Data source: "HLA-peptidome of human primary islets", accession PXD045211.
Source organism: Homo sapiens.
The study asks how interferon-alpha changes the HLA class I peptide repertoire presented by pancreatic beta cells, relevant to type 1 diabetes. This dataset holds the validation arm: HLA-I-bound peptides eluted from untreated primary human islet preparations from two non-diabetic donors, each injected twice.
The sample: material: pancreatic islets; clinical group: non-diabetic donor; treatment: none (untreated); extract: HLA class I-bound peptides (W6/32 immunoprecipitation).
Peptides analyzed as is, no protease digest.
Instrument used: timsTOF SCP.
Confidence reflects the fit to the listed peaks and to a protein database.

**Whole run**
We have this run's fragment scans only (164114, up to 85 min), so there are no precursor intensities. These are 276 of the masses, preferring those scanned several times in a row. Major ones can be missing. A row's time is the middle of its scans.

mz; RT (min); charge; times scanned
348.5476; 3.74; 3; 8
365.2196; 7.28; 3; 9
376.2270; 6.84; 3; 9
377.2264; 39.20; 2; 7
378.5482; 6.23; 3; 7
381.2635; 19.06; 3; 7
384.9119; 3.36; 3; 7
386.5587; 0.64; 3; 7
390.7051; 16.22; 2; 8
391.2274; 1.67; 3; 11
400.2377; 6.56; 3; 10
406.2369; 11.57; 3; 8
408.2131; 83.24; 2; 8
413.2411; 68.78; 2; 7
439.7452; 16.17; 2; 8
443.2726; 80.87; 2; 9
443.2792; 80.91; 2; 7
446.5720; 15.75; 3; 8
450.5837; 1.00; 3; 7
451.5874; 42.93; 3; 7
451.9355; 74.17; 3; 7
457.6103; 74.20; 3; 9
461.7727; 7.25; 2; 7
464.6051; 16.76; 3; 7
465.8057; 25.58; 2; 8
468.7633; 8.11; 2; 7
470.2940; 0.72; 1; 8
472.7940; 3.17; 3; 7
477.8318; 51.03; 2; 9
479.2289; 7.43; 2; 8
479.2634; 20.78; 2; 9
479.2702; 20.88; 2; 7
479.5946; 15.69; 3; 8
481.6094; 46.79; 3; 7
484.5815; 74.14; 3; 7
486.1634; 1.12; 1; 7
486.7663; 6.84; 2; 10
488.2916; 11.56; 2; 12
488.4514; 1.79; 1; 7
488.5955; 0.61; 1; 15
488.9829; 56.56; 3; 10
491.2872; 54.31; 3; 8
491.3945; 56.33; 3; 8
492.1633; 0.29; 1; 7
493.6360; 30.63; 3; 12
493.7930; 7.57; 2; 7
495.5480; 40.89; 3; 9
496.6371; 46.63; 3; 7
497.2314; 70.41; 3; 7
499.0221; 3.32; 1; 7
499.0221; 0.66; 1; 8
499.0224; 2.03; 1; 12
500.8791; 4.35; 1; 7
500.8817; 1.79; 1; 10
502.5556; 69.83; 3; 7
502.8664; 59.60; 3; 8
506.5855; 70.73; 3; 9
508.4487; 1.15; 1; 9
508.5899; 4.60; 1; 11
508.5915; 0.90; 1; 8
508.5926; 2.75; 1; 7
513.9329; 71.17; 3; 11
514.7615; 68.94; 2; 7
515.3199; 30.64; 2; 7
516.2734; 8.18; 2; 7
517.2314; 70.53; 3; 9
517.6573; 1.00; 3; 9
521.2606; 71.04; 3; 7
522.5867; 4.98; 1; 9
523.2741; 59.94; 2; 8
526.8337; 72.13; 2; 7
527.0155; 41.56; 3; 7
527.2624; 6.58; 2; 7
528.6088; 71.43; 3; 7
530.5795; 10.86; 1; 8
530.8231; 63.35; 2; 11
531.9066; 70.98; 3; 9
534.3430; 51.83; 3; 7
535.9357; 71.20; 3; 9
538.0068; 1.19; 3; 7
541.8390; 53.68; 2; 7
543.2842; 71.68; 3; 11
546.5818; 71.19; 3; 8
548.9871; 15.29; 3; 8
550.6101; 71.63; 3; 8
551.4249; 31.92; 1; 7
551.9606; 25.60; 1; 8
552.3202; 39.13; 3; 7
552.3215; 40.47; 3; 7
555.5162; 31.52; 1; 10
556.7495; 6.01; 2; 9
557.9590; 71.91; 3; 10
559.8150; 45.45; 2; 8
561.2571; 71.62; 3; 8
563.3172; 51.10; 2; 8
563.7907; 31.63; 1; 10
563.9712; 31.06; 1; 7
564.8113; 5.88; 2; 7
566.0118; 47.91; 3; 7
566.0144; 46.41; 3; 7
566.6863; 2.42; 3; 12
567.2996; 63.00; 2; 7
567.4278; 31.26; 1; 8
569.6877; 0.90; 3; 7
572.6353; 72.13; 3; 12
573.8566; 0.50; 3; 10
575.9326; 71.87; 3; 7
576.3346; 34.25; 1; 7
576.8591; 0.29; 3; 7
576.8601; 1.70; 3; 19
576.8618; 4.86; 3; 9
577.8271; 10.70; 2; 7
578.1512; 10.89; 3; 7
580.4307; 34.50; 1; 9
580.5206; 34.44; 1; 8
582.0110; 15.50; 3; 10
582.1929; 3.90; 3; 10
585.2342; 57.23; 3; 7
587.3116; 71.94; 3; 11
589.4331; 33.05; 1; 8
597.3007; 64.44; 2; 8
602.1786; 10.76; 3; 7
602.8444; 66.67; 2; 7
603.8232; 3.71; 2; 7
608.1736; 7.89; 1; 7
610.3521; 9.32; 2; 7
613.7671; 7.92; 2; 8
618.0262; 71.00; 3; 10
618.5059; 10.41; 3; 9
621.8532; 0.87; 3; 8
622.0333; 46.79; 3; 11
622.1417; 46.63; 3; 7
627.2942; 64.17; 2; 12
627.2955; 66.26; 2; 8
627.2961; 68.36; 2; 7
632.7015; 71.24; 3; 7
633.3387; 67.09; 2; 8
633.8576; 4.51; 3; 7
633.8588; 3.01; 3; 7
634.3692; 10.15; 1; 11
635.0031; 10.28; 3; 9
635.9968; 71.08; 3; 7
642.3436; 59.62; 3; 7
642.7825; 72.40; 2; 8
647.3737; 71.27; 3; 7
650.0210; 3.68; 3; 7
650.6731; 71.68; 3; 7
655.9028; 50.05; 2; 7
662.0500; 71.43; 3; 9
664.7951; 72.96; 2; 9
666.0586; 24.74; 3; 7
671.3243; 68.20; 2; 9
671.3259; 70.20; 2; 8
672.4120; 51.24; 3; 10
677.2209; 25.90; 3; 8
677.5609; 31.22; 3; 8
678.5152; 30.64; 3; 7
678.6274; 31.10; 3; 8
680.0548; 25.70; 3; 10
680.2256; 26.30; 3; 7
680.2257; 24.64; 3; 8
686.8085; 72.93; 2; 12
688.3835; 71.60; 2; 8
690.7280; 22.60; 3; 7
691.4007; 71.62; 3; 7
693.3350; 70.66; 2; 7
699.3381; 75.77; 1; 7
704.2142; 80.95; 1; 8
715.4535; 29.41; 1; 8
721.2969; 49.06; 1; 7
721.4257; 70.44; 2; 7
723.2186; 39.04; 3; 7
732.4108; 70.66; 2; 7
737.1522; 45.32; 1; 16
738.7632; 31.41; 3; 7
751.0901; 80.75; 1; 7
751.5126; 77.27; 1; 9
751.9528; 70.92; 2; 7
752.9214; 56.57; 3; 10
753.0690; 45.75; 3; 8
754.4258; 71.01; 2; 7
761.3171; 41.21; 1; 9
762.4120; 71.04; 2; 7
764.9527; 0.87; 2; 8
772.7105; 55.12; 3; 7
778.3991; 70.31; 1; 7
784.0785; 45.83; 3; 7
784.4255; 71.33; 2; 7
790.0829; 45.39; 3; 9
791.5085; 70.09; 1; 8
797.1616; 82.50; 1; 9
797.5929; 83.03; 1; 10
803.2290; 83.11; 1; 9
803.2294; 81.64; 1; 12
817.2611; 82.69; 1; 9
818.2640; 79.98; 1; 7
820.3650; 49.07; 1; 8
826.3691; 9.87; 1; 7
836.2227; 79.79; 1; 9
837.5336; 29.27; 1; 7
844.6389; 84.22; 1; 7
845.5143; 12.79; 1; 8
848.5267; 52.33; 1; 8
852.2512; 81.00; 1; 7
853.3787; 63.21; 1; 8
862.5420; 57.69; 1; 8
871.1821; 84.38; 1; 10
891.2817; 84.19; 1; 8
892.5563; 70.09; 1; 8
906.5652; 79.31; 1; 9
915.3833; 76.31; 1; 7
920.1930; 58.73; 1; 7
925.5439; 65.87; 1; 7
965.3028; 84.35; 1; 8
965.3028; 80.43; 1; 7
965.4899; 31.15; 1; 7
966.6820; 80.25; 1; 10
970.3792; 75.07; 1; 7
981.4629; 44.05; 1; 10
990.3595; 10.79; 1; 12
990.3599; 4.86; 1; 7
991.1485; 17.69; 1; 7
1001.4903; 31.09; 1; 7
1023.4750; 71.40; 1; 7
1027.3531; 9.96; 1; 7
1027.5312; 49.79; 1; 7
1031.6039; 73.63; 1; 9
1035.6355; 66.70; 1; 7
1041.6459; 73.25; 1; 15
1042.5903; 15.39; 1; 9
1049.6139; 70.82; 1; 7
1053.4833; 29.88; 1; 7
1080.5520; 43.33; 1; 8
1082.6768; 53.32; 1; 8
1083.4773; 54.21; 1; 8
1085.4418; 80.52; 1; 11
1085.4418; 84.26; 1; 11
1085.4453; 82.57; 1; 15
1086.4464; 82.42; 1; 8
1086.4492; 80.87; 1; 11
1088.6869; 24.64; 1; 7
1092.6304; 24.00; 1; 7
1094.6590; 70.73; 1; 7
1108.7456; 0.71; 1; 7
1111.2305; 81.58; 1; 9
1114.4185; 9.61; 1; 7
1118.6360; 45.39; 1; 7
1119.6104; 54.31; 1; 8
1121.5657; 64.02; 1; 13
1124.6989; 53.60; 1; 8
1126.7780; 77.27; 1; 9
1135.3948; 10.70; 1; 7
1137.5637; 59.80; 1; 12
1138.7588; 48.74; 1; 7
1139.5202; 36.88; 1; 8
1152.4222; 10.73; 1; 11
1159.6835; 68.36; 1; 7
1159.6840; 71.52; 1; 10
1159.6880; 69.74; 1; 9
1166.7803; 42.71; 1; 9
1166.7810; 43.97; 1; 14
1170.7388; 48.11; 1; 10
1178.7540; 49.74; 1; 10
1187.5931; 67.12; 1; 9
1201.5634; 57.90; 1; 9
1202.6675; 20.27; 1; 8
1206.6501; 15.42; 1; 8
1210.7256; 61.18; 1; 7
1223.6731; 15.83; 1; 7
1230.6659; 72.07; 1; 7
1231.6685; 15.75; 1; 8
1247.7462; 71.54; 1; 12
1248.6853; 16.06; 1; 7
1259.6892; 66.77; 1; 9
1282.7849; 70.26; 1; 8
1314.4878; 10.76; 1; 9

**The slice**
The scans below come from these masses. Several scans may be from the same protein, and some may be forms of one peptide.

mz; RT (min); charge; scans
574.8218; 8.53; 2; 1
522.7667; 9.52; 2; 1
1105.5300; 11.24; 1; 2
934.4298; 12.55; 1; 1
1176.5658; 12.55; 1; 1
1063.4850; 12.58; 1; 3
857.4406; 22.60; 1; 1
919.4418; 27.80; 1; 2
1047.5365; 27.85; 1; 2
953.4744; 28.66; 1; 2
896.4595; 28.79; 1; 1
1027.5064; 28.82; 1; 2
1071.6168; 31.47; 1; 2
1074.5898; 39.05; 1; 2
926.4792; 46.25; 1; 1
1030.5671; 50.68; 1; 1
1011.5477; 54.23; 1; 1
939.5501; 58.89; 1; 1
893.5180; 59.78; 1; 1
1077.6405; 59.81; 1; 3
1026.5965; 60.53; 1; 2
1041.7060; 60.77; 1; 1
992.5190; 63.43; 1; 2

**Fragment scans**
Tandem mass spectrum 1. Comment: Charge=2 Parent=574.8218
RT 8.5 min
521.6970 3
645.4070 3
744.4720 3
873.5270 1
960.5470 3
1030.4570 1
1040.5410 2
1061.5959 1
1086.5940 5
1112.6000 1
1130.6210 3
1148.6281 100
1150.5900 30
Identified fragments:
  645.4070 y(5)
  744.4720 y(6) +V
  873.5270 y(7) +E
  960.5470 y(8) +S
  1061.5959 y(9) +T
  1148.6281 precursor
Sequences that fit:
1. STSEVITRQK	fairly high

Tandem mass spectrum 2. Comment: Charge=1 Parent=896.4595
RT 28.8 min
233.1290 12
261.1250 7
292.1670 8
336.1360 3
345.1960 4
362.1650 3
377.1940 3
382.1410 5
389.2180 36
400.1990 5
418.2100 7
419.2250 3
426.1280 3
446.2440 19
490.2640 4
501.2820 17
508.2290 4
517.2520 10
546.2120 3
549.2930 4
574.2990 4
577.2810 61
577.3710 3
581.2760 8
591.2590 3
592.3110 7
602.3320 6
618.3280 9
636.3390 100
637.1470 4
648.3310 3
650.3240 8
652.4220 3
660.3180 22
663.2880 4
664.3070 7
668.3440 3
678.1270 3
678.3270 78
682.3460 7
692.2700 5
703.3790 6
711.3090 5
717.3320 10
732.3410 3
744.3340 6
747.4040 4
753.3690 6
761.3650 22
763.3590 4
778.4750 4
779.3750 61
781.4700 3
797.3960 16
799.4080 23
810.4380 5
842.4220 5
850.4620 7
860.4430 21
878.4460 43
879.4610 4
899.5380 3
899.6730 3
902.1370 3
Identified fragments:
  636.3390 y(6)
  799.4080 y(7) +Y
  261.1250 b(2) +PY
  389.2180 b(3) +K
  446.2440 b(4) +G
  577.2810 b(5) +M
  678.3270 b(6) +T
  779.3750 b(7) +T
  618.3280 y(6)-H2O
  660.3180 b(6)-H2O
  761.3650 b(7)-H2O
  233.1290 a(2)
  549.2930 a(5)
  650.3240 a(6)
  878.4460 precursor-H2O
  292.1670 internal-YK
  418.2100 internal-KGMT
  879.4610 precursor-H2O isotope
Sequences that fit:
1. PYKGMTTV	high

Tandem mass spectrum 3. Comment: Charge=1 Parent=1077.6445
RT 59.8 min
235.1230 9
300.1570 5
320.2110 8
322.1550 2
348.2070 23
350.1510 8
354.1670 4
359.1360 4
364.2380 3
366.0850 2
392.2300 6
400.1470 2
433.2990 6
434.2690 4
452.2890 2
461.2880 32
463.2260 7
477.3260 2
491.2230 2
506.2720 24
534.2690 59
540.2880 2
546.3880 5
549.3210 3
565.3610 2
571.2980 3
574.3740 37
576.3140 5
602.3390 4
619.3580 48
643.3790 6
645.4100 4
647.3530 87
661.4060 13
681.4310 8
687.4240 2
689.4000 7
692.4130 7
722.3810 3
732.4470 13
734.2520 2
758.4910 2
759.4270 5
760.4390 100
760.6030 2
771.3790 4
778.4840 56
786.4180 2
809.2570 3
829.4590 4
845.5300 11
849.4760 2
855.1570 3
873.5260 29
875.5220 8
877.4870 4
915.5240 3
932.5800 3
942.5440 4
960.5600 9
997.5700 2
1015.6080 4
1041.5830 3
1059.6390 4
Identified fragments:
  681.4310 y(6)
  778.4840 y(7) +P
  300.1570 b(3) +AID
  534.2690 b(5) +PH
  647.3530 b(6) +L
  760.4390 b(7) +L
  873.5260 b(8) +L
  960.5600 b(9) +S
  942.5440 b(9)-H2O
  506.2720 a(5)
  619.3580 a(6)
  732.4470 a(7)
  845.5300 a(8)
  235.1230 internal-PH
  348.2070 internal-PHL
  350.1510 internal-DPH
  364.2380 internal-HLL
  461.2880 internal-PHLL
  463.2260 internal-IDPH
  477.3260 internal-HLLL
  574.3740 internal-PHLLL
  661.4060 internal-PHLLLS
Sequences that fit:
1. AIDPHLLLSV	high

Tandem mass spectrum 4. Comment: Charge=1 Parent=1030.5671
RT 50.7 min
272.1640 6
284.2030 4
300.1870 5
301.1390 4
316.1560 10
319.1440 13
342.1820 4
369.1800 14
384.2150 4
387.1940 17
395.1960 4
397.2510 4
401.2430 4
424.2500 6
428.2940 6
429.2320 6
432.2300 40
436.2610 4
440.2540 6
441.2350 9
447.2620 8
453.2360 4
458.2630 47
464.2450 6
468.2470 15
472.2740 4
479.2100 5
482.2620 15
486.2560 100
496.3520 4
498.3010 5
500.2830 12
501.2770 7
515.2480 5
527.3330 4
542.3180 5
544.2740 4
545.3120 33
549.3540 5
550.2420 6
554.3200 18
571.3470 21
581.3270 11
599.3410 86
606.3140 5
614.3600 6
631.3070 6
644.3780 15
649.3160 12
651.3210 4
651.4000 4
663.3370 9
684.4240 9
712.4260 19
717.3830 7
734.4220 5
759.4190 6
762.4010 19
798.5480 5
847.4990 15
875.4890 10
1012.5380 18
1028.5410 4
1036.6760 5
Identified fragments:
  319.1440 y(2) +YH
  432.2300 y(3) +L
  545.3120 y(4) +I
  644.3780 y(5) +V
  759.4190 y(6) +D
  272.1640 b(3) +GLT
  387.1940 b(4) +D
  486.2560 b(5) +V
  599.3410 b(6) +I
  712.4260 b(7) +L
  875.4890 b(8) +Y
  369.1800 b(4)-H2O
  468.2470 b(5)-H2O
  581.3270 b(6)-H2O
  458.2630 a(5)
  571.3470 a(6)
  684.4240 a(7)
  847.4990 a(8)
  1012.5380 precursor-H2O
  316.1560 internal-TDV
  429.2320 internal-LTDV
Sequences that fit:
1. GLTDVILYH	high

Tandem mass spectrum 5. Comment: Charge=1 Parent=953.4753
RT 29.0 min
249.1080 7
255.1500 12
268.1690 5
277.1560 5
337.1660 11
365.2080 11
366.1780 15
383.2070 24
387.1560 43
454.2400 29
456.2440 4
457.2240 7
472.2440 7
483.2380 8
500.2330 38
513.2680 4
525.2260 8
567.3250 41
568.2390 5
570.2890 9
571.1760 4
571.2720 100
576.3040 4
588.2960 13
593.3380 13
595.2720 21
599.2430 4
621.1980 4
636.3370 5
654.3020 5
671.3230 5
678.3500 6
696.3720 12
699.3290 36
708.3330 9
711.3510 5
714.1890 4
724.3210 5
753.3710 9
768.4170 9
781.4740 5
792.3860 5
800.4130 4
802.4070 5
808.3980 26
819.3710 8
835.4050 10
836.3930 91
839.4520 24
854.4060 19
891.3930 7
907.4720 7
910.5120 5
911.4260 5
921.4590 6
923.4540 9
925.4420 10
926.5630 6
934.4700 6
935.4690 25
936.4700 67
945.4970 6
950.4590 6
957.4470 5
Identified fragments:
  255.1500 y(2) +HV
  383.2070 y(3) +Q
  454.2400 y(4) +A
  567.3250 y(5) +L
  696.3720 y(6) +E
  387.1560 b(4)
  500.2330 b(5) +L
  571.2720 b(6) +A
  699.3290 b(7) +Q
  836.3930 b(8) +H
  678.3500 y(6)-H2O
  819.3710 b(8)-NH3
  472.2440 a(5)
  808.3980 a(8)
  935.4690 precursor-H2O
  936.4700 precursor-NH3
  337.1660 internal-AQH
Sequences that fit:
1. DAAELAQHV	high

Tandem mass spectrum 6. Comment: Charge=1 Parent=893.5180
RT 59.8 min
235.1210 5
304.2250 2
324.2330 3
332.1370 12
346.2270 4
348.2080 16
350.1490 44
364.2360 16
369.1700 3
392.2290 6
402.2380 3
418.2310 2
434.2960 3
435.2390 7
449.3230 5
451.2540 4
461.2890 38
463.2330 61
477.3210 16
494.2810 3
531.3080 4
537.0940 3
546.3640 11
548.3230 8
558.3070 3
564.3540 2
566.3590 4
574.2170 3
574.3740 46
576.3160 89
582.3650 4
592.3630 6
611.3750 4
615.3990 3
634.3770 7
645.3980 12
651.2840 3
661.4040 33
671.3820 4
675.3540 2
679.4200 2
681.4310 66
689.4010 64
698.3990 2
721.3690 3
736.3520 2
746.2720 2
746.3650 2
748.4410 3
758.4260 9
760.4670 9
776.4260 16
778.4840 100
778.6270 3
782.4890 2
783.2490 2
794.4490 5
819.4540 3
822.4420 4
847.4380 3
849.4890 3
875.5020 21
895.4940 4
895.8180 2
Compared with scan 3, the neutral mass is about 184.13 Da lighter. Shared peaks include scan 3's y(6) and y(7). Shifted by that mass: that scan's b(5) to 350.1490 (b(3) here), b(6) to 463.2330 (b(4) here), b(7) to 576.3160 (b(5) here), b(8) to 689.4010 (b(6) here), b(9) to 776.4260 (b(7) here).
Identified fragments:
  681.4310 y(6)
  778.4840 y(7) +P
  350.1490 b(3) +DPH
  463.2330 b(4) +L
  576.3160 b(5) +L
  689.4010 b(6) +L
  776.4260 b(7) +S
  760.4670 y(7)-H2O
  558.3070 b(5)-H2O
  758.4260 b(7)-H2O
  435.2390 a(4)
  548.3230 a(5)
  661.4040 a(6)
  748.4410 a(7)
  875.5020 precursor-H2O
  235.1210 internal-PH
  348.2080 internal-PHL
  364.2360 internal-HLL
  461.2890 internal-PHLL
  477.3210 internal-HLLL
  574.3740 internal-PHLLL
Sequences that fit:
1. DPHLLLSV	high

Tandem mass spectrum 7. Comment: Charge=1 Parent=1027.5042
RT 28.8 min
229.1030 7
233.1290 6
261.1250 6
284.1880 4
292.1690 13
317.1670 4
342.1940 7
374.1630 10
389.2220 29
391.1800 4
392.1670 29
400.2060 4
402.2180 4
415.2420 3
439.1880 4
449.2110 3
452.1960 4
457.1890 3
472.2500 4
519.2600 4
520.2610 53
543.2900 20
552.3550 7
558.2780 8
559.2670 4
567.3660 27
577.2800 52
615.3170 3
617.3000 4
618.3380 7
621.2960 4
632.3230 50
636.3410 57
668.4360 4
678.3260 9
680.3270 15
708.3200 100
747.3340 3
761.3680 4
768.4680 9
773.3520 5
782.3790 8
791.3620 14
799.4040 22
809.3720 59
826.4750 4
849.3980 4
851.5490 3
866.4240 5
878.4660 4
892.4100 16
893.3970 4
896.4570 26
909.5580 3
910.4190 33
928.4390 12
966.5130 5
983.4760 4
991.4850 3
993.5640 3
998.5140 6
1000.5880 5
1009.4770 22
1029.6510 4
Relative to scan 2, the neutral mass is about 131.04 Da heavier. Shared peaks include that scan's y(6) and y(7). Moved by the same mass: scan 2's b(2) to 392.1670 (b(3) here), b(3) to 520.2610 (b(4) here), b(4) to 577.2800 (b(5) here), b(5) to 708.3200 (b(6) here), b(6) to 809.3720 (b(7) here).
Identified fragments:
  636.3410 y(6)
  799.4040 y(7) +Y
  896.4570 y(8) +P
  229.1030 b(2) +MP
  392.1670 b(3) +Y
  520.2610 b(4) +K
  577.2800 b(5) +G
  708.3200 b(6) +M
  809.3720 b(7) +T
  910.4190 b(8) +T
  782.3790 y(7)-NH3
  559.2670 b(5)-H2O
  791.3620 b(7)-H2O
  892.4100 b(8)-H2O
  893.3970 b(8)-NH3
  680.3270 a(6)
  233.1290 internal-PY-CO
  261.1250 internal-PY
  292.1690 internal-YK
  317.1670 internal-KGM
  389.2220 internal-PYK
  678.3260 internal-PYKGMT
Sequences that fit:
1. MPYKGMTTV	high

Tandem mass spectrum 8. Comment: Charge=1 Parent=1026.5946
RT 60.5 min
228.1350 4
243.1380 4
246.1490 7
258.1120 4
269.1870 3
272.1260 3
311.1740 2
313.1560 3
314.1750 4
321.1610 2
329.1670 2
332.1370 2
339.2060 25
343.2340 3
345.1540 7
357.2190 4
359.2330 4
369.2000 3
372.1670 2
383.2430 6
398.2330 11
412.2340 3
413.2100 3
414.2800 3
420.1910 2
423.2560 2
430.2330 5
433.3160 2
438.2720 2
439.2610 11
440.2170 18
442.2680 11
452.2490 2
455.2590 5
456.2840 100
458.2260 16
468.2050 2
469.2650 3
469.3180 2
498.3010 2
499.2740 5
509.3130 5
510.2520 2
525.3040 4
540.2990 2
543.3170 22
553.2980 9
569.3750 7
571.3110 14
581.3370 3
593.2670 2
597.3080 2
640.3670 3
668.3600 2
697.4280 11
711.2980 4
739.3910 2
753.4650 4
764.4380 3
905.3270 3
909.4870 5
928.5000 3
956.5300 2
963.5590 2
Identified fragments:
  246.1490 y(2) +QV
  359.2330 y(3) +L
  456.2840 y(4) +P
  569.3750 y(5) +L
  697.4280 y(7) +AG
  458.2260 b(5)
  571.3110 b(6) +L
  668.3600 b(7) +P
  909.4870 b(9) +LQ
  228.1350 y(2)-H2O
  438.2720 y(4)-H2O
  440.2170 b(5)-H2O
  553.2980 b(6)-H2O
  430.2330 a(5)
  543.3170 a(6)
  640.3670 a(7)
  243.1380 internal-LE
  258.1120 internal-EAG
  314.1750 internal-LEA
  339.2060 internal-PLQ
Sequences that fit:
1. SLEAGLPLQV	high

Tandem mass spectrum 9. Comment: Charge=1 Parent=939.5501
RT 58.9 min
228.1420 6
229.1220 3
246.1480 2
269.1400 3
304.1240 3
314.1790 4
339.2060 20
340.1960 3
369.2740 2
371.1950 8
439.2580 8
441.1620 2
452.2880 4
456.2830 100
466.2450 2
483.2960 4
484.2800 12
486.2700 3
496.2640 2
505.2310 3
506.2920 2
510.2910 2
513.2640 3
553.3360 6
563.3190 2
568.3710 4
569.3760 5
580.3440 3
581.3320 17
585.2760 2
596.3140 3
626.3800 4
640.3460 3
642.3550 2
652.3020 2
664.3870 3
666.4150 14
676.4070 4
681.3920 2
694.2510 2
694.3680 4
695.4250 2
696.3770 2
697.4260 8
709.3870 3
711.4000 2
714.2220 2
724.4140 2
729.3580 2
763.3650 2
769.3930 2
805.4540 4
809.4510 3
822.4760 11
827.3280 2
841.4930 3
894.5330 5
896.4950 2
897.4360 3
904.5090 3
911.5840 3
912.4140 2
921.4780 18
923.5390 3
Relative to scan 8, the neutral mass is about 87.04 Da lighter. Recurring here: scan 8's y(2), y(4), y(5) and y(7).
Identified fragments:
  246.1480 y(2) +QV
  456.2830 y(4) +PL
  569.3760 y(5) +L
  626.3800 y(6) +G
  697.4260 y(7) +A
  314.1790 b(3) +LEA
  371.1950 b(4) +G
  484.2800 b(5) +L
  581.3320 b(6) +P
  822.4760 b(8) +LQ
  439.2580 y(4)-NH3
  809.4510 y(8)-NH3
  563.3190 b(6)-H2O
  676.4070 b(7)-H2O
  805.4540 b(8)-NH3
  553.3360 a(6)
  339.2060 internal-PLQ
  452.2880 internal-LPLQ
Sequences that fit:
1. LEAGLPLQV	high

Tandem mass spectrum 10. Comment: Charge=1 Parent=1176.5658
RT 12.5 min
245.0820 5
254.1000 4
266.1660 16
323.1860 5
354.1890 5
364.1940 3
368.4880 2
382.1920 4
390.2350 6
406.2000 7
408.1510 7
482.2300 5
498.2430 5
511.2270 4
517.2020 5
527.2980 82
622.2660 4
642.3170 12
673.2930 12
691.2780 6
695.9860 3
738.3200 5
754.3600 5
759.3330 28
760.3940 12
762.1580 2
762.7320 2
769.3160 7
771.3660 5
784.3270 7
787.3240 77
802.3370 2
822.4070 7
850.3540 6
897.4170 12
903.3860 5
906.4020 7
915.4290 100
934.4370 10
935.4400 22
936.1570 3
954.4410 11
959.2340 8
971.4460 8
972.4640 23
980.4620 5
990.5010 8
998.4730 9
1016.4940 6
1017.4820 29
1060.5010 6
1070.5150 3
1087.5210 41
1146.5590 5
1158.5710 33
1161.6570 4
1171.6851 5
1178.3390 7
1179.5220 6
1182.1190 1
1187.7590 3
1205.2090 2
Identified fragments:
  390.2350 y(4)
  527.2980 y(5) +H
  642.3170 y(6) +D
  771.3660 y(7) +E
  934.4370 y(8) +Y
  406.2000 b(3) +LEY
  787.3240 b(6) +EDH
  915.4290 b(7) +K
  1016.4940 b(8) +T
  1087.5210 b(9) +A
  754.3600 y(7)-NH3
  769.3160 b(6)-H2O
  897.4170 b(7)-H2O
  998.4730 b(8)-H2O
  1070.5150 b(9)-NH3
  759.3330 a(6)
  1158.5710 precursor-H2O
  245.0820 internal-ED
  266.1660 internal-HK
Sequences that fit:
1. LEYEDHKTAA	high

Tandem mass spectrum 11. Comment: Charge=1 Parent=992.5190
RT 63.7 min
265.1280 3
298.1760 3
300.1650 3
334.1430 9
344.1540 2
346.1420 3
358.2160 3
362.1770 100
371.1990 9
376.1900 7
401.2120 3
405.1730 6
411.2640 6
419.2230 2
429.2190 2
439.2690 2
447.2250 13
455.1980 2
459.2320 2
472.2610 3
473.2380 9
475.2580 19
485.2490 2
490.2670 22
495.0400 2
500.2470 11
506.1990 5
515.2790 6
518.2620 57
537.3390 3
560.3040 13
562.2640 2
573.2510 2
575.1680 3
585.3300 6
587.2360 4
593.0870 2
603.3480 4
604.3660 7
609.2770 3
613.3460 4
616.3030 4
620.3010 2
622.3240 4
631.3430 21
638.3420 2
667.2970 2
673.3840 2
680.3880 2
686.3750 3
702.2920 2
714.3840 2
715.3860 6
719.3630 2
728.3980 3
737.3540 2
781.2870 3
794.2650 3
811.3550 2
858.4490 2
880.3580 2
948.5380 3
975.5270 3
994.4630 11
Identified fragments:
  265.1280 y(2) +VM(ox)
  362.1770 y(3) +P
  475.2580 y(4) +L
  622.3240 y(5) +F
  737.3540 y(6) +D
  371.1990 b(4)
  518.2620 b(5) +F
  631.3430 b(6) +L
  728.3980 b(7) +P
  298.1760 y(3)-CH4SO
  411.2640 y(4)-CH4SO
  500.2470 b(5)-H2O
  613.3460 b(6)-H2O
  490.2670 a(5)
  603.3480 a(6)
  334.1430 internal-ADF
  358.2160 internal-FLP
  376.1900 internal-DFL
  447.2250 internal-LADF
  473.2380 internal-DFLP
Sequences that fit:
1. ALADFLPVM(ox)	high

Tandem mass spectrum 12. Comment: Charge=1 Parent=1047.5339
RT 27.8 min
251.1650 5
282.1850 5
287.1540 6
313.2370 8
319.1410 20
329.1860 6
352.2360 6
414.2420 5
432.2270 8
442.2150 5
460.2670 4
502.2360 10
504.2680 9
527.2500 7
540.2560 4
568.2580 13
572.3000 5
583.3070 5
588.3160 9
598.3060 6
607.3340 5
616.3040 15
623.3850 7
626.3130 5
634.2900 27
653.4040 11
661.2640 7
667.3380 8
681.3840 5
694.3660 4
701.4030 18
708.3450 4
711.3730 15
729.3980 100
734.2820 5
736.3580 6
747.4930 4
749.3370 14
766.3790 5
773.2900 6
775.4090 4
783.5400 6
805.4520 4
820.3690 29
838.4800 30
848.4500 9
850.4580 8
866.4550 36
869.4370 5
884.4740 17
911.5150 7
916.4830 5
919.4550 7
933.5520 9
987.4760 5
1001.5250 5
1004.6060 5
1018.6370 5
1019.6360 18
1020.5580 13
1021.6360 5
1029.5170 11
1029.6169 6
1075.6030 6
Identified fragments:
  319.1410 y(2) +HY
  432.2270 y(3) +L
  634.2900 y(5) +MA
  749.3370 y(6) +D
  820.3690 y(7) +A
  919.4550 y(8) +V
  414.2420 b(4)
  616.3040 b(6) +MA
  729.3980 b(7) +L
  866.4550 b(8) +H
  527.2500 b(5)-H2O
  598.3060 b(6)-H2O
  711.3730 b(7)-H2O
  848.4500 b(8)-H2O
  588.3160 a(6)
  701.4030 a(7)
  1029.5170 precursor-H2O
Sequences that fit:
1. KVADMALHY	high

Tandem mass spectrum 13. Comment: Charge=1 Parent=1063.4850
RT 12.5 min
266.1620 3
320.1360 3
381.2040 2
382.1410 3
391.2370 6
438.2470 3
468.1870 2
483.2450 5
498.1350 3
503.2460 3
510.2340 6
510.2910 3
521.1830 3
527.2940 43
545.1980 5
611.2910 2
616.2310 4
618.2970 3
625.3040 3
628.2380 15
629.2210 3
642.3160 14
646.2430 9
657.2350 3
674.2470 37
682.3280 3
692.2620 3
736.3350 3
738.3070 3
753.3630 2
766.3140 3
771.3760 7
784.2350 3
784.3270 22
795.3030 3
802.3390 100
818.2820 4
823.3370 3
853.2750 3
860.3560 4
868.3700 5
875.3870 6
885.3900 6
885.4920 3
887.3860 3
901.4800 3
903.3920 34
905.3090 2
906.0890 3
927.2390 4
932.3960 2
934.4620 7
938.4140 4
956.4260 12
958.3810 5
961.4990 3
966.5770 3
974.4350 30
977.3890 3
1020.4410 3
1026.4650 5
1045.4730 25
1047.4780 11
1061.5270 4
Against scan 10, the neutral mass is about 113.08 Da lighter. Recurring here: scan 10's y(5), y(6) and y(7). Shifted by that mass: scan 10's b(6) to 674.2470 (b(5) here), b(7) to 802.3390 (b(6) here), b(9) to 974.4350 (b(8) here).
Identified fragments:
  527.2940 y(5)
  642.3160 y(6) +D
  771.3760 y(7) +E
  934.4620 y(8) +Y
  674.2470 b(5)
  802.3390 b(6) +K
  903.3920 b(7) +T
  974.4350 b(8) +A
  510.2910 y(5)-NH3
  625.3040 y(6)-NH3
  753.3630 y(7)-H2O
  784.3270 b(6)-H2O
  885.3900 b(7)-H2O
  956.4260 b(8)-H2O
  646.2430 a(5)
  875.3870 a(7)
  1045.4730 precursor-H2O
  266.1620 internal-HK
  382.1410 internal-EDH
  438.2470 internal-HKTA
  510.2340 internal-EDHK
  545.1980 internal-YEDH
Sequences that fit:
1. EYEDHKTAA	high

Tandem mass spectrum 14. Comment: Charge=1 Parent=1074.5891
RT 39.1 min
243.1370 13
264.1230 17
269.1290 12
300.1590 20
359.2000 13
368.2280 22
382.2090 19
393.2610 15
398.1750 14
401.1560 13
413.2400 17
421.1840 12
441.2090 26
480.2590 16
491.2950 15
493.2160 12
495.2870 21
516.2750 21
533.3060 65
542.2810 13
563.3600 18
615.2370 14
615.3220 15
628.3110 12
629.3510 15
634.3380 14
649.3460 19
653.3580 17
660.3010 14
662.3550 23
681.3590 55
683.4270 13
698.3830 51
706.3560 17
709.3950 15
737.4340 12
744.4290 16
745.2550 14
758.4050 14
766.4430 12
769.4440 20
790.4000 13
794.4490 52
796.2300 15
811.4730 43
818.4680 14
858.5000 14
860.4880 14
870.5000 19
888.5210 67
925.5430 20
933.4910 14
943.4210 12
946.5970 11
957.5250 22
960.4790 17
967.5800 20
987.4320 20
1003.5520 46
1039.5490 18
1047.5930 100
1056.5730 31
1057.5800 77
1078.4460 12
Identified fragments:
  264.1230 y(3) +SSA
  533.3060 y(5) +RL
  662.3550 y(6) +E
  888.5210 y(8) +LL
  300.1590 b(3) +GEL
  413.2400 b(4) +L
  542.2810 b(5) +E
  698.3830 b(6) +R
  811.4730 b(7) +L
  359.2000 y(4)-H2O
  516.2750 y(5)-NH3
  758.4050 y(7)-NH3
  870.5000 y(8)-H2O
  681.3590 b(6)-NH3
  794.4490 b(7)-NH3
  1056.5730 precursor-H2O
  1057.5800 precursor-NH3
  243.1370 internal-EL
Sequences that fit:
1. GELLERLSSA	high

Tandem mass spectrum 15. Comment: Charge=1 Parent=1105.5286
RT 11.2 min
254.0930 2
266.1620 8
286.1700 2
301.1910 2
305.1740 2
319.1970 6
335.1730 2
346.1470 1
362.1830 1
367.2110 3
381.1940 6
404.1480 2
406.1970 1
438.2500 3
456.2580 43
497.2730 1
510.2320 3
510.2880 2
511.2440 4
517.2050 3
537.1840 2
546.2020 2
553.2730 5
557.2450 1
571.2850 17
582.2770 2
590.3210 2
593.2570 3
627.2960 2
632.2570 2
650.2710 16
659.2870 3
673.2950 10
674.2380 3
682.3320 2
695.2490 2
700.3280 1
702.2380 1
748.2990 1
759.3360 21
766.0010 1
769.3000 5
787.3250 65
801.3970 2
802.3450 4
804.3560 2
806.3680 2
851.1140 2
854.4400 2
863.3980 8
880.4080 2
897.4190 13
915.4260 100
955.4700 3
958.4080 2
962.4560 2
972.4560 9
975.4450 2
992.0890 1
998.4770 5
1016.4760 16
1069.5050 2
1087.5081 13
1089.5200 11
Compared with scan 10, the neutral mass is about 71.04 Da lighter. Recurring here: that scan's b(3), b(6), b(7) and b(8). Moved by the same mass: scan 10's y(4) to 319.1970 (y(3) here), y(5) to 456.2580 (y(4) here), y(6) to 571.2850 (y(5) here), y(7) to 700.3280 (y(6) here), y(8) to 863.3980 (y(7) here).
Identified fragments:
  319.1970 y(3) +KTA
  456.2580 y(4) +H
  571.2850 y(5) +D
  700.3280 y(6) +E
  863.3980 y(7) +Y
  406.1970 b(3) +LEY
  650.2710 b(5) +ED
  787.3250 b(6) +H
  915.4260 b(7) +K
  1016.4760 b(8) +T
  301.1910 y(3)-H2O
  438.2500 y(4)-H2O
  553.2730 y(5)-H2O
  682.3320 y(6)-H2O
  632.2570 b(5)-H2O
  769.3000 b(6)-H2O
  897.4190 b(7)-H2O
  998.4770 b(8)-H2O
  759.3360 a(6)
  1087.5081 precursor-H2O
  266.1620 internal-HK
  367.2110 internal-HKT
  381.1940 internal-DHK
  510.2320 internal-EDHK
  537.1840 internal-EYED
Sequences that fit:
1. LEYEDHKTA	high

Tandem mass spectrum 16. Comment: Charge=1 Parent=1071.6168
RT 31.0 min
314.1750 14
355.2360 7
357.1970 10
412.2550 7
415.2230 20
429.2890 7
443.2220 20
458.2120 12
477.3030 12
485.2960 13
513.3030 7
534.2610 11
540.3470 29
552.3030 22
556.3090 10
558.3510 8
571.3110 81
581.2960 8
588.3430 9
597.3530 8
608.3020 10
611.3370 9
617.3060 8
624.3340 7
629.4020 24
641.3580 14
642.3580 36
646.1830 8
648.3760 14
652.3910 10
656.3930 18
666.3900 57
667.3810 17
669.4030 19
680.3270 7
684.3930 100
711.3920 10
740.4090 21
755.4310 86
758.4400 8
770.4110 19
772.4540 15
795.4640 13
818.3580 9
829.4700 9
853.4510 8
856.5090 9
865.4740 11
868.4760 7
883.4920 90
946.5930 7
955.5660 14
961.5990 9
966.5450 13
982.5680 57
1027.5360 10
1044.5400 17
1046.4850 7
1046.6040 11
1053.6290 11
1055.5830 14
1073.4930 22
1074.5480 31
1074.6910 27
Identified fragments:
  629.4020 y(6)
  758.4400 y(7) +E
  829.4700 y(8) +A
  314.1750 b(3) +IEA
  443.2220 b(4) +E
  571.3110 b(5) +K
  684.3930 b(6) +I
  755.4310 b(7) +A
  883.4920 b(8) +Q
  982.5680 b(9) +V
  666.3900 b(6)-H2O
  667.3810 b(6)-NH3
  865.4740 b(8)-H2O
  415.2230 a(4)
  656.3930 a(6)
  412.2550 internal-IAQV
Sequences that fit:
1. IEAEKIAQVA	high

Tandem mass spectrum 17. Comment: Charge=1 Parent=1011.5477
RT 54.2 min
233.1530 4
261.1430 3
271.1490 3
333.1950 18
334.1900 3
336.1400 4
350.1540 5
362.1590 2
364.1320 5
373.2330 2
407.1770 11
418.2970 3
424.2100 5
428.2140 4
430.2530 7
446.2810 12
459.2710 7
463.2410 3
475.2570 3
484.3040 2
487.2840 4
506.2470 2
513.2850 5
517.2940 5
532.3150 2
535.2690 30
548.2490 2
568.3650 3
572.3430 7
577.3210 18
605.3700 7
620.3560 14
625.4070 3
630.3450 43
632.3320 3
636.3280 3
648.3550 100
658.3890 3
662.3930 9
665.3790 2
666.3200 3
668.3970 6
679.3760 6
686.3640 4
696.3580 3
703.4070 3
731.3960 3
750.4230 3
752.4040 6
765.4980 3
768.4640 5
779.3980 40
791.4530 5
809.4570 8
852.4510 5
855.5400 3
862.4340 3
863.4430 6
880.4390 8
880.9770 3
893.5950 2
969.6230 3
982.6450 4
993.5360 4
Identified fragments:
  233.1530 y(2) +TI
  605.3700 y(5) +KLM
  662.3930 y(6) +G
  809.4570 y(7) +F
  350.1540 b(3) +AMF
  407.1770 b(4) +G
  535.2690 b(5) +K
  648.3550 b(6) +L
  779.3980 b(7) +M
  880.4390 b(8) +T
  459.2710 y(4)-H2O
  791.4530 y(7)-H2O
  630.3450 b(6)-H2O
  862.4340 b(8)-H2O
  620.3560 a(6)
  852.4510 a(8)
  993.5360 precursor-H2O
  333.1950 internal-FGK
  336.1400 internal-MFG
  373.2330 internal-KLM
  430.2530 internal-GKLM
  446.2810 internal-FGKL
Sequences that fit:
1. AMFGKLMTI	high

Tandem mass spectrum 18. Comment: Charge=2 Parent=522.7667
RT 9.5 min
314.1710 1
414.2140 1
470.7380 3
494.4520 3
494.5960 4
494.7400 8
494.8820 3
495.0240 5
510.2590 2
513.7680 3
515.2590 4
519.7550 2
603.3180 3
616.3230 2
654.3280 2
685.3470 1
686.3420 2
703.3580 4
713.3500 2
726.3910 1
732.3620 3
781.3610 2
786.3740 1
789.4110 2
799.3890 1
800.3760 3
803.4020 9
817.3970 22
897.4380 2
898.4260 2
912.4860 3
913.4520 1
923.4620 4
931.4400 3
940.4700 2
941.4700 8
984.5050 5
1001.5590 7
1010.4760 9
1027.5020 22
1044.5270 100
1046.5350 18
Identified fragments:
  616.3230 y(5)
  703.3580 y(6) +S
  817.3970 y(7) +N
  713.3500 b(6)
  898.4260 b(8) +AN
  685.3470 y(6)-H2O
  686.3420 y(6)-NH3
  799.3890 y(7)-H2O
  800.3760 y(7)-NH3
  912.4860 y(8)-H2O
  913.4520 y(8)-NH3
  513.7680 precursor-H2O^2
  1044.5270 precursor
Sequences that fit:
1. NINSHFANK	high

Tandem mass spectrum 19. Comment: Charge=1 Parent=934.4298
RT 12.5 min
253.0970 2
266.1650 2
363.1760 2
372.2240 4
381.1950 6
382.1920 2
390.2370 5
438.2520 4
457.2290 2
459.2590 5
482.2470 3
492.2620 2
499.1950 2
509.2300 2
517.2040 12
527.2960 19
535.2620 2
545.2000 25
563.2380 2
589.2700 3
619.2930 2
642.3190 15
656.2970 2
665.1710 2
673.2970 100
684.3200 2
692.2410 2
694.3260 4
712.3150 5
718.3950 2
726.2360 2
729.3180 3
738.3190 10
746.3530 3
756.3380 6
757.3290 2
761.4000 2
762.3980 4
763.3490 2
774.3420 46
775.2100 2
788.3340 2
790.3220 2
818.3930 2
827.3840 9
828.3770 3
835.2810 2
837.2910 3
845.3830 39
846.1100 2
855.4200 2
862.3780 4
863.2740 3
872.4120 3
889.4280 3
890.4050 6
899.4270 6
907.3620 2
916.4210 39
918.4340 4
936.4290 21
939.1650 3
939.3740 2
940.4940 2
Compared with scan 13, this peptide measures about 129.06 Da lighter. Shared peaks include scan 13's y(5) and y(6). Moved by the same mass: that scan's b(5) to 545.2000 (b(4) here), b(6) to 673.2970 (b(5) here), b(7) to 774.3420 (b(6) here), b(8) to 845.3830 (b(7) here).
Identified fragments:
  390.2370 y(4)
  527.2960 y(5) +H
  642.3190 y(6) +D
  545.2000 b(4)
  673.2970 b(5) +K
  774.3420 b(6) +T
  845.3830 b(7) +A
  372.2240 y(4)-H2O
  756.3380 b(6)-H2O
  517.2040 a(4)
  746.3530 a(6)
  916.4210 precursor-H2O
  253.0970 internal-DH
  266.1650 internal-HK
  381.1950 internal-DHK
  438.2520 internal-HKTA
  382.1920 internal-DHK isotope
  757.3290 b(6)-H2O isotope
Sequences that fit:
1. YEDHKTAA	high

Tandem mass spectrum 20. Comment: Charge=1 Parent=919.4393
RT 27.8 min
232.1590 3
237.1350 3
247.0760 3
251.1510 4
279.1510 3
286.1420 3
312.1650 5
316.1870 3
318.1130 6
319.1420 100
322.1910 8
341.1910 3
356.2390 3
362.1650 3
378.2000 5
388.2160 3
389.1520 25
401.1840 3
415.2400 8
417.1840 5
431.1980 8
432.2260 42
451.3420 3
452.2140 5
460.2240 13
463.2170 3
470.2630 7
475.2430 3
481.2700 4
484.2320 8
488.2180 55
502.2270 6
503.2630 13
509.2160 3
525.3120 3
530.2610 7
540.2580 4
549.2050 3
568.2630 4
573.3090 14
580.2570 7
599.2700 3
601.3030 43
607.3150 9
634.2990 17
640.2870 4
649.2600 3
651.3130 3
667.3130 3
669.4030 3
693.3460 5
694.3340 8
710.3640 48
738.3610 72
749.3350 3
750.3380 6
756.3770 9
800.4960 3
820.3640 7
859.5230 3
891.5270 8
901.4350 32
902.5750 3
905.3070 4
Against scan 12, the neutral mass is about 128.09 Da lighter. The peaks in common include that scan's y(2), y(3), y(5), y(6) and y(7). Moved by the same mass: scan 12's b(4) to 286.1420 (b(3) here), b(6) to 488.2180 (b(5) here), b(7) to 601.3030 (b(6) here), b(8) to 738.3610 (b(7) here).
Identified fragments:
  319.1420 y(2) +HY
  432.2260 y(3) +L
  503.2630 y(4) +A
  634.2990 y(5) +M
  749.3350 y(6) +D
  820.3640 y(7) +A
  286.1420 b(3) +VAD
  417.1840 b(4) +M
  488.2180 b(5) +A
  601.3030 b(6) +L
  738.3610 b(7) +H
  460.2240 a(5)
  573.3090 a(6)
  710.3640 a(7)
  901.4350 precursor-H2O
  247.0760 internal-DM
  251.1510 internal-LH
  318.1130 internal-ADM
  322.1910 internal-ALH
  389.1520 internal-ADMA
  431.1980 internal-DMAL
Sequences that fit:
1. VADMALHY	high

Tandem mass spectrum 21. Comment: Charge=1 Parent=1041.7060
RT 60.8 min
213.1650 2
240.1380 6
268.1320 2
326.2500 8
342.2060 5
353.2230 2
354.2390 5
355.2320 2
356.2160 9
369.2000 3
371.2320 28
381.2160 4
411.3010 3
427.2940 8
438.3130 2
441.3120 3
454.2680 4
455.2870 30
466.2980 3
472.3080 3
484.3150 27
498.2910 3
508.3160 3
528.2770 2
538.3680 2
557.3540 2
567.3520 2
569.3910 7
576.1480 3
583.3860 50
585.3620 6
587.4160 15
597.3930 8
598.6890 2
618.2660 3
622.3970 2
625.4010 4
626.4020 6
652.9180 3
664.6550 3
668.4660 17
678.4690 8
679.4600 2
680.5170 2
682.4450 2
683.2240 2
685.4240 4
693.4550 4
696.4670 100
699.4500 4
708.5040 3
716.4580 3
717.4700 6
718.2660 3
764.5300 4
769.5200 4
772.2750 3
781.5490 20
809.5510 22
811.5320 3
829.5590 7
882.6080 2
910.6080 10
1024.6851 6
Identified fragments:
  587.4160 y(5)
  716.4580 y(6) +E
  829.5590 y(7) +L
  213.1650 b(2) +VI
  326.2500 b(3) +L
  455.2870 b(4) +E
  583.3860 b(5) +K
  696.4670 b(6) +I
  809.5510 b(7) +L
  910.6080 b(8) +T
  441.3120 y(4)-H2O
  569.3910 y(5)-H2O
  699.4500 y(6)-NH3
  811.5320 y(7)-H2O
  678.4690 b(6)-H2O
  679.4600 b(6)-NH3
  427.2940 a(4)
  668.4660 a(6)
  781.5490 a(7)
  882.6080 a(8)
  1024.6851 precursor-NH3
  353.2230 internal-LEK-H2O
  356.2160 internal-ILE
  371.2320 internal-LEK
  484.3150 internal-ILEK
Sequences that fit:
1. VILEKILTI	high

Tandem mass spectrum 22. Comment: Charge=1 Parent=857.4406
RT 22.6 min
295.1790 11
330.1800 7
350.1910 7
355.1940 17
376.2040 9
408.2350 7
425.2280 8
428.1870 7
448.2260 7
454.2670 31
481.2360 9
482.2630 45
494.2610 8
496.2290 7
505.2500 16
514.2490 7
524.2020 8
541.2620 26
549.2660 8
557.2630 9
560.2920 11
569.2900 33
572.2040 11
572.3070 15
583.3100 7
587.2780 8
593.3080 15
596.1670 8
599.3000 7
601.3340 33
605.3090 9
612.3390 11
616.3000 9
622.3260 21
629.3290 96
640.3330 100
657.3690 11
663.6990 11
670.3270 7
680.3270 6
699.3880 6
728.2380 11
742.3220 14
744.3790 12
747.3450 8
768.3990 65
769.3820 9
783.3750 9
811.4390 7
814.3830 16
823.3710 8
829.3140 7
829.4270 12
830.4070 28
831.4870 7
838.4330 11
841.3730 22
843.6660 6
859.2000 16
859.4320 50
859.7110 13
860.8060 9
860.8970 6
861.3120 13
Identified fragments:
  572.3070 y(6)
  629.3290 y(7) +G
  482.2630 b(5)
  569.2900 b(6) +S
  640.3330 b(7) +A
  768.3990 b(8) +Q
  622.3260 b(7)-H2O
  454.2670 a(5)
  612.3390 a(7)
  355.1940 internal-PVSA
Sequences that fit:
1. VEGPVSAQA	high

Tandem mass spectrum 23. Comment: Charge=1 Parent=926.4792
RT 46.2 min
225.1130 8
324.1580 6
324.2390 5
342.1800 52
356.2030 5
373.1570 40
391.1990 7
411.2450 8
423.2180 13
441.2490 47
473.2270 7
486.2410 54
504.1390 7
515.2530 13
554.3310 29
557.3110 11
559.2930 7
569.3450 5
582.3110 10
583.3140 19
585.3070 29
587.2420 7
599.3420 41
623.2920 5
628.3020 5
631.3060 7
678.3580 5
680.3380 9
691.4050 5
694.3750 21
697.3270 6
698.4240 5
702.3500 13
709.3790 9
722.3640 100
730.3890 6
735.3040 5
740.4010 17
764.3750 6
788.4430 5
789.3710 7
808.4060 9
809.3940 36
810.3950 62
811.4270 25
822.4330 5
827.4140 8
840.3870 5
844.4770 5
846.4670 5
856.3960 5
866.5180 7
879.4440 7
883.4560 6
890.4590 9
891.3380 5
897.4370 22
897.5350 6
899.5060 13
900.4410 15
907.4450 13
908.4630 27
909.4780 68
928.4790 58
Identified fragments:
  342.1800 y(3) +HSV
  441.2490 y(4) +V
  554.3310 y(5) +L
  740.4010 y(6) +W
  373.1570 b(3) +DAW
  486.2410 b(4) +L
  585.3070 b(5) +V
  722.3640 b(6) +H
  809.3940 b(7) +S
  557.3110 a(5)
  694.3750 a(6)
  908.4630 precursor-H2O
Sequences that fit:
1. DAWLVHSV	high

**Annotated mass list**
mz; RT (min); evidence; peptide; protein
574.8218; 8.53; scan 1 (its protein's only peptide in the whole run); STSEVITRQK; CUZD1 (rests on one peptide)
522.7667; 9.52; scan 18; NINSHFANK; ZW10
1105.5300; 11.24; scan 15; LEYEDHKTA; SYNCRIP
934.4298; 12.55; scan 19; YEDHKTAA; SYNCRIP
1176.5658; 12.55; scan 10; LEYEDHKTAA; SYNCRIP
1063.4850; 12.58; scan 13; EYEDHKTAA; SYNCRIP
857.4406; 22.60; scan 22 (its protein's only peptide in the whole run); VEGPVSAQA; AMOTL2 (rests on one peptide)
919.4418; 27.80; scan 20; VADMALHY; CCT8
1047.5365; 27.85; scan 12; KVADMALHY; CCT8
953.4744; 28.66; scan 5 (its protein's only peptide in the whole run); DAAELAQHV; ZNF580 (rests on one peptide)
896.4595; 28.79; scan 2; PYKGMTTV; DPYSL3
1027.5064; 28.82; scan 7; MPYKGMTTV; DPYSL3
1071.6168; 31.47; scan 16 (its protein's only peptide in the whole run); IEAEKIAQVA; ERLIN1 (rests on one peptide)
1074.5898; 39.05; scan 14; GELLERLSSA; ZW10
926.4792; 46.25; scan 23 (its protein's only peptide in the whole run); DAWLVHSV; NFE2L3 (rests on one peptide)
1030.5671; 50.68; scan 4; GLTDVILYH; SYNCRIP
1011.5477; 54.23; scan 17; AMFGKLMTI; PDS5A
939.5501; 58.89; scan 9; LEAGLPLQV; CHGA
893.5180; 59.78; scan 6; DPHLLLSV; PDS5A
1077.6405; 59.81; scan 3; AIDPHLLLSV; PDS5A
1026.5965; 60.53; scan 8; SLEAGLPLQV; CHGA
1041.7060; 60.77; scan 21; VILEKILTI; MED23
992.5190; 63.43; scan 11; ALADFLPVM(ox); MED23

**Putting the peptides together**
- Scans 2 and 7: 2 peptides of Dihydropyrimidinase-related protein 3 (DPYSL3, Q14195). These scans cover residues 78-86 of its 570 residues.
- Scans 3, 6 and 17: 3 peptides of Sister chromatid cohesion protein PDS5 homolog A (PDS5A, Q29RF7). These scans cover residues 274-283 and 534-542 of its 1337 residues.
- Scans 4, 10, 13, 15 and 19: 5 peptides of Heterogeneous nuclear ribonucleoprotein Q (SYNCRIP, O60506). These scans cover residues 269-277 and 291-300 of its 623 residues.
- Scans 8 and 9: 2 peptides of Chromogranin-A (CHGA, P10645). These scans cover residues 402-411 of its 457 residues.
- Scans 11 and 21: 2 peptides of Mediator of RNA polymerase II transcription subunit 23 (MED23, Q9ULK4). These scans cover residues 140-148 and 388-396 of its 1368 residues.
- Scans 12 and 20: 2 peptides of T-complex protein 1 subunit theta (CCT8, P50990). These scans cover residues 296-304 of its 548 residues.
- Scans 14 and 18: 2 peptides of Centromere/kinetochore protein zw10 homolog (ZW10, O43264). These scans cover residues 394-402 and 598-607 of its 779 residues.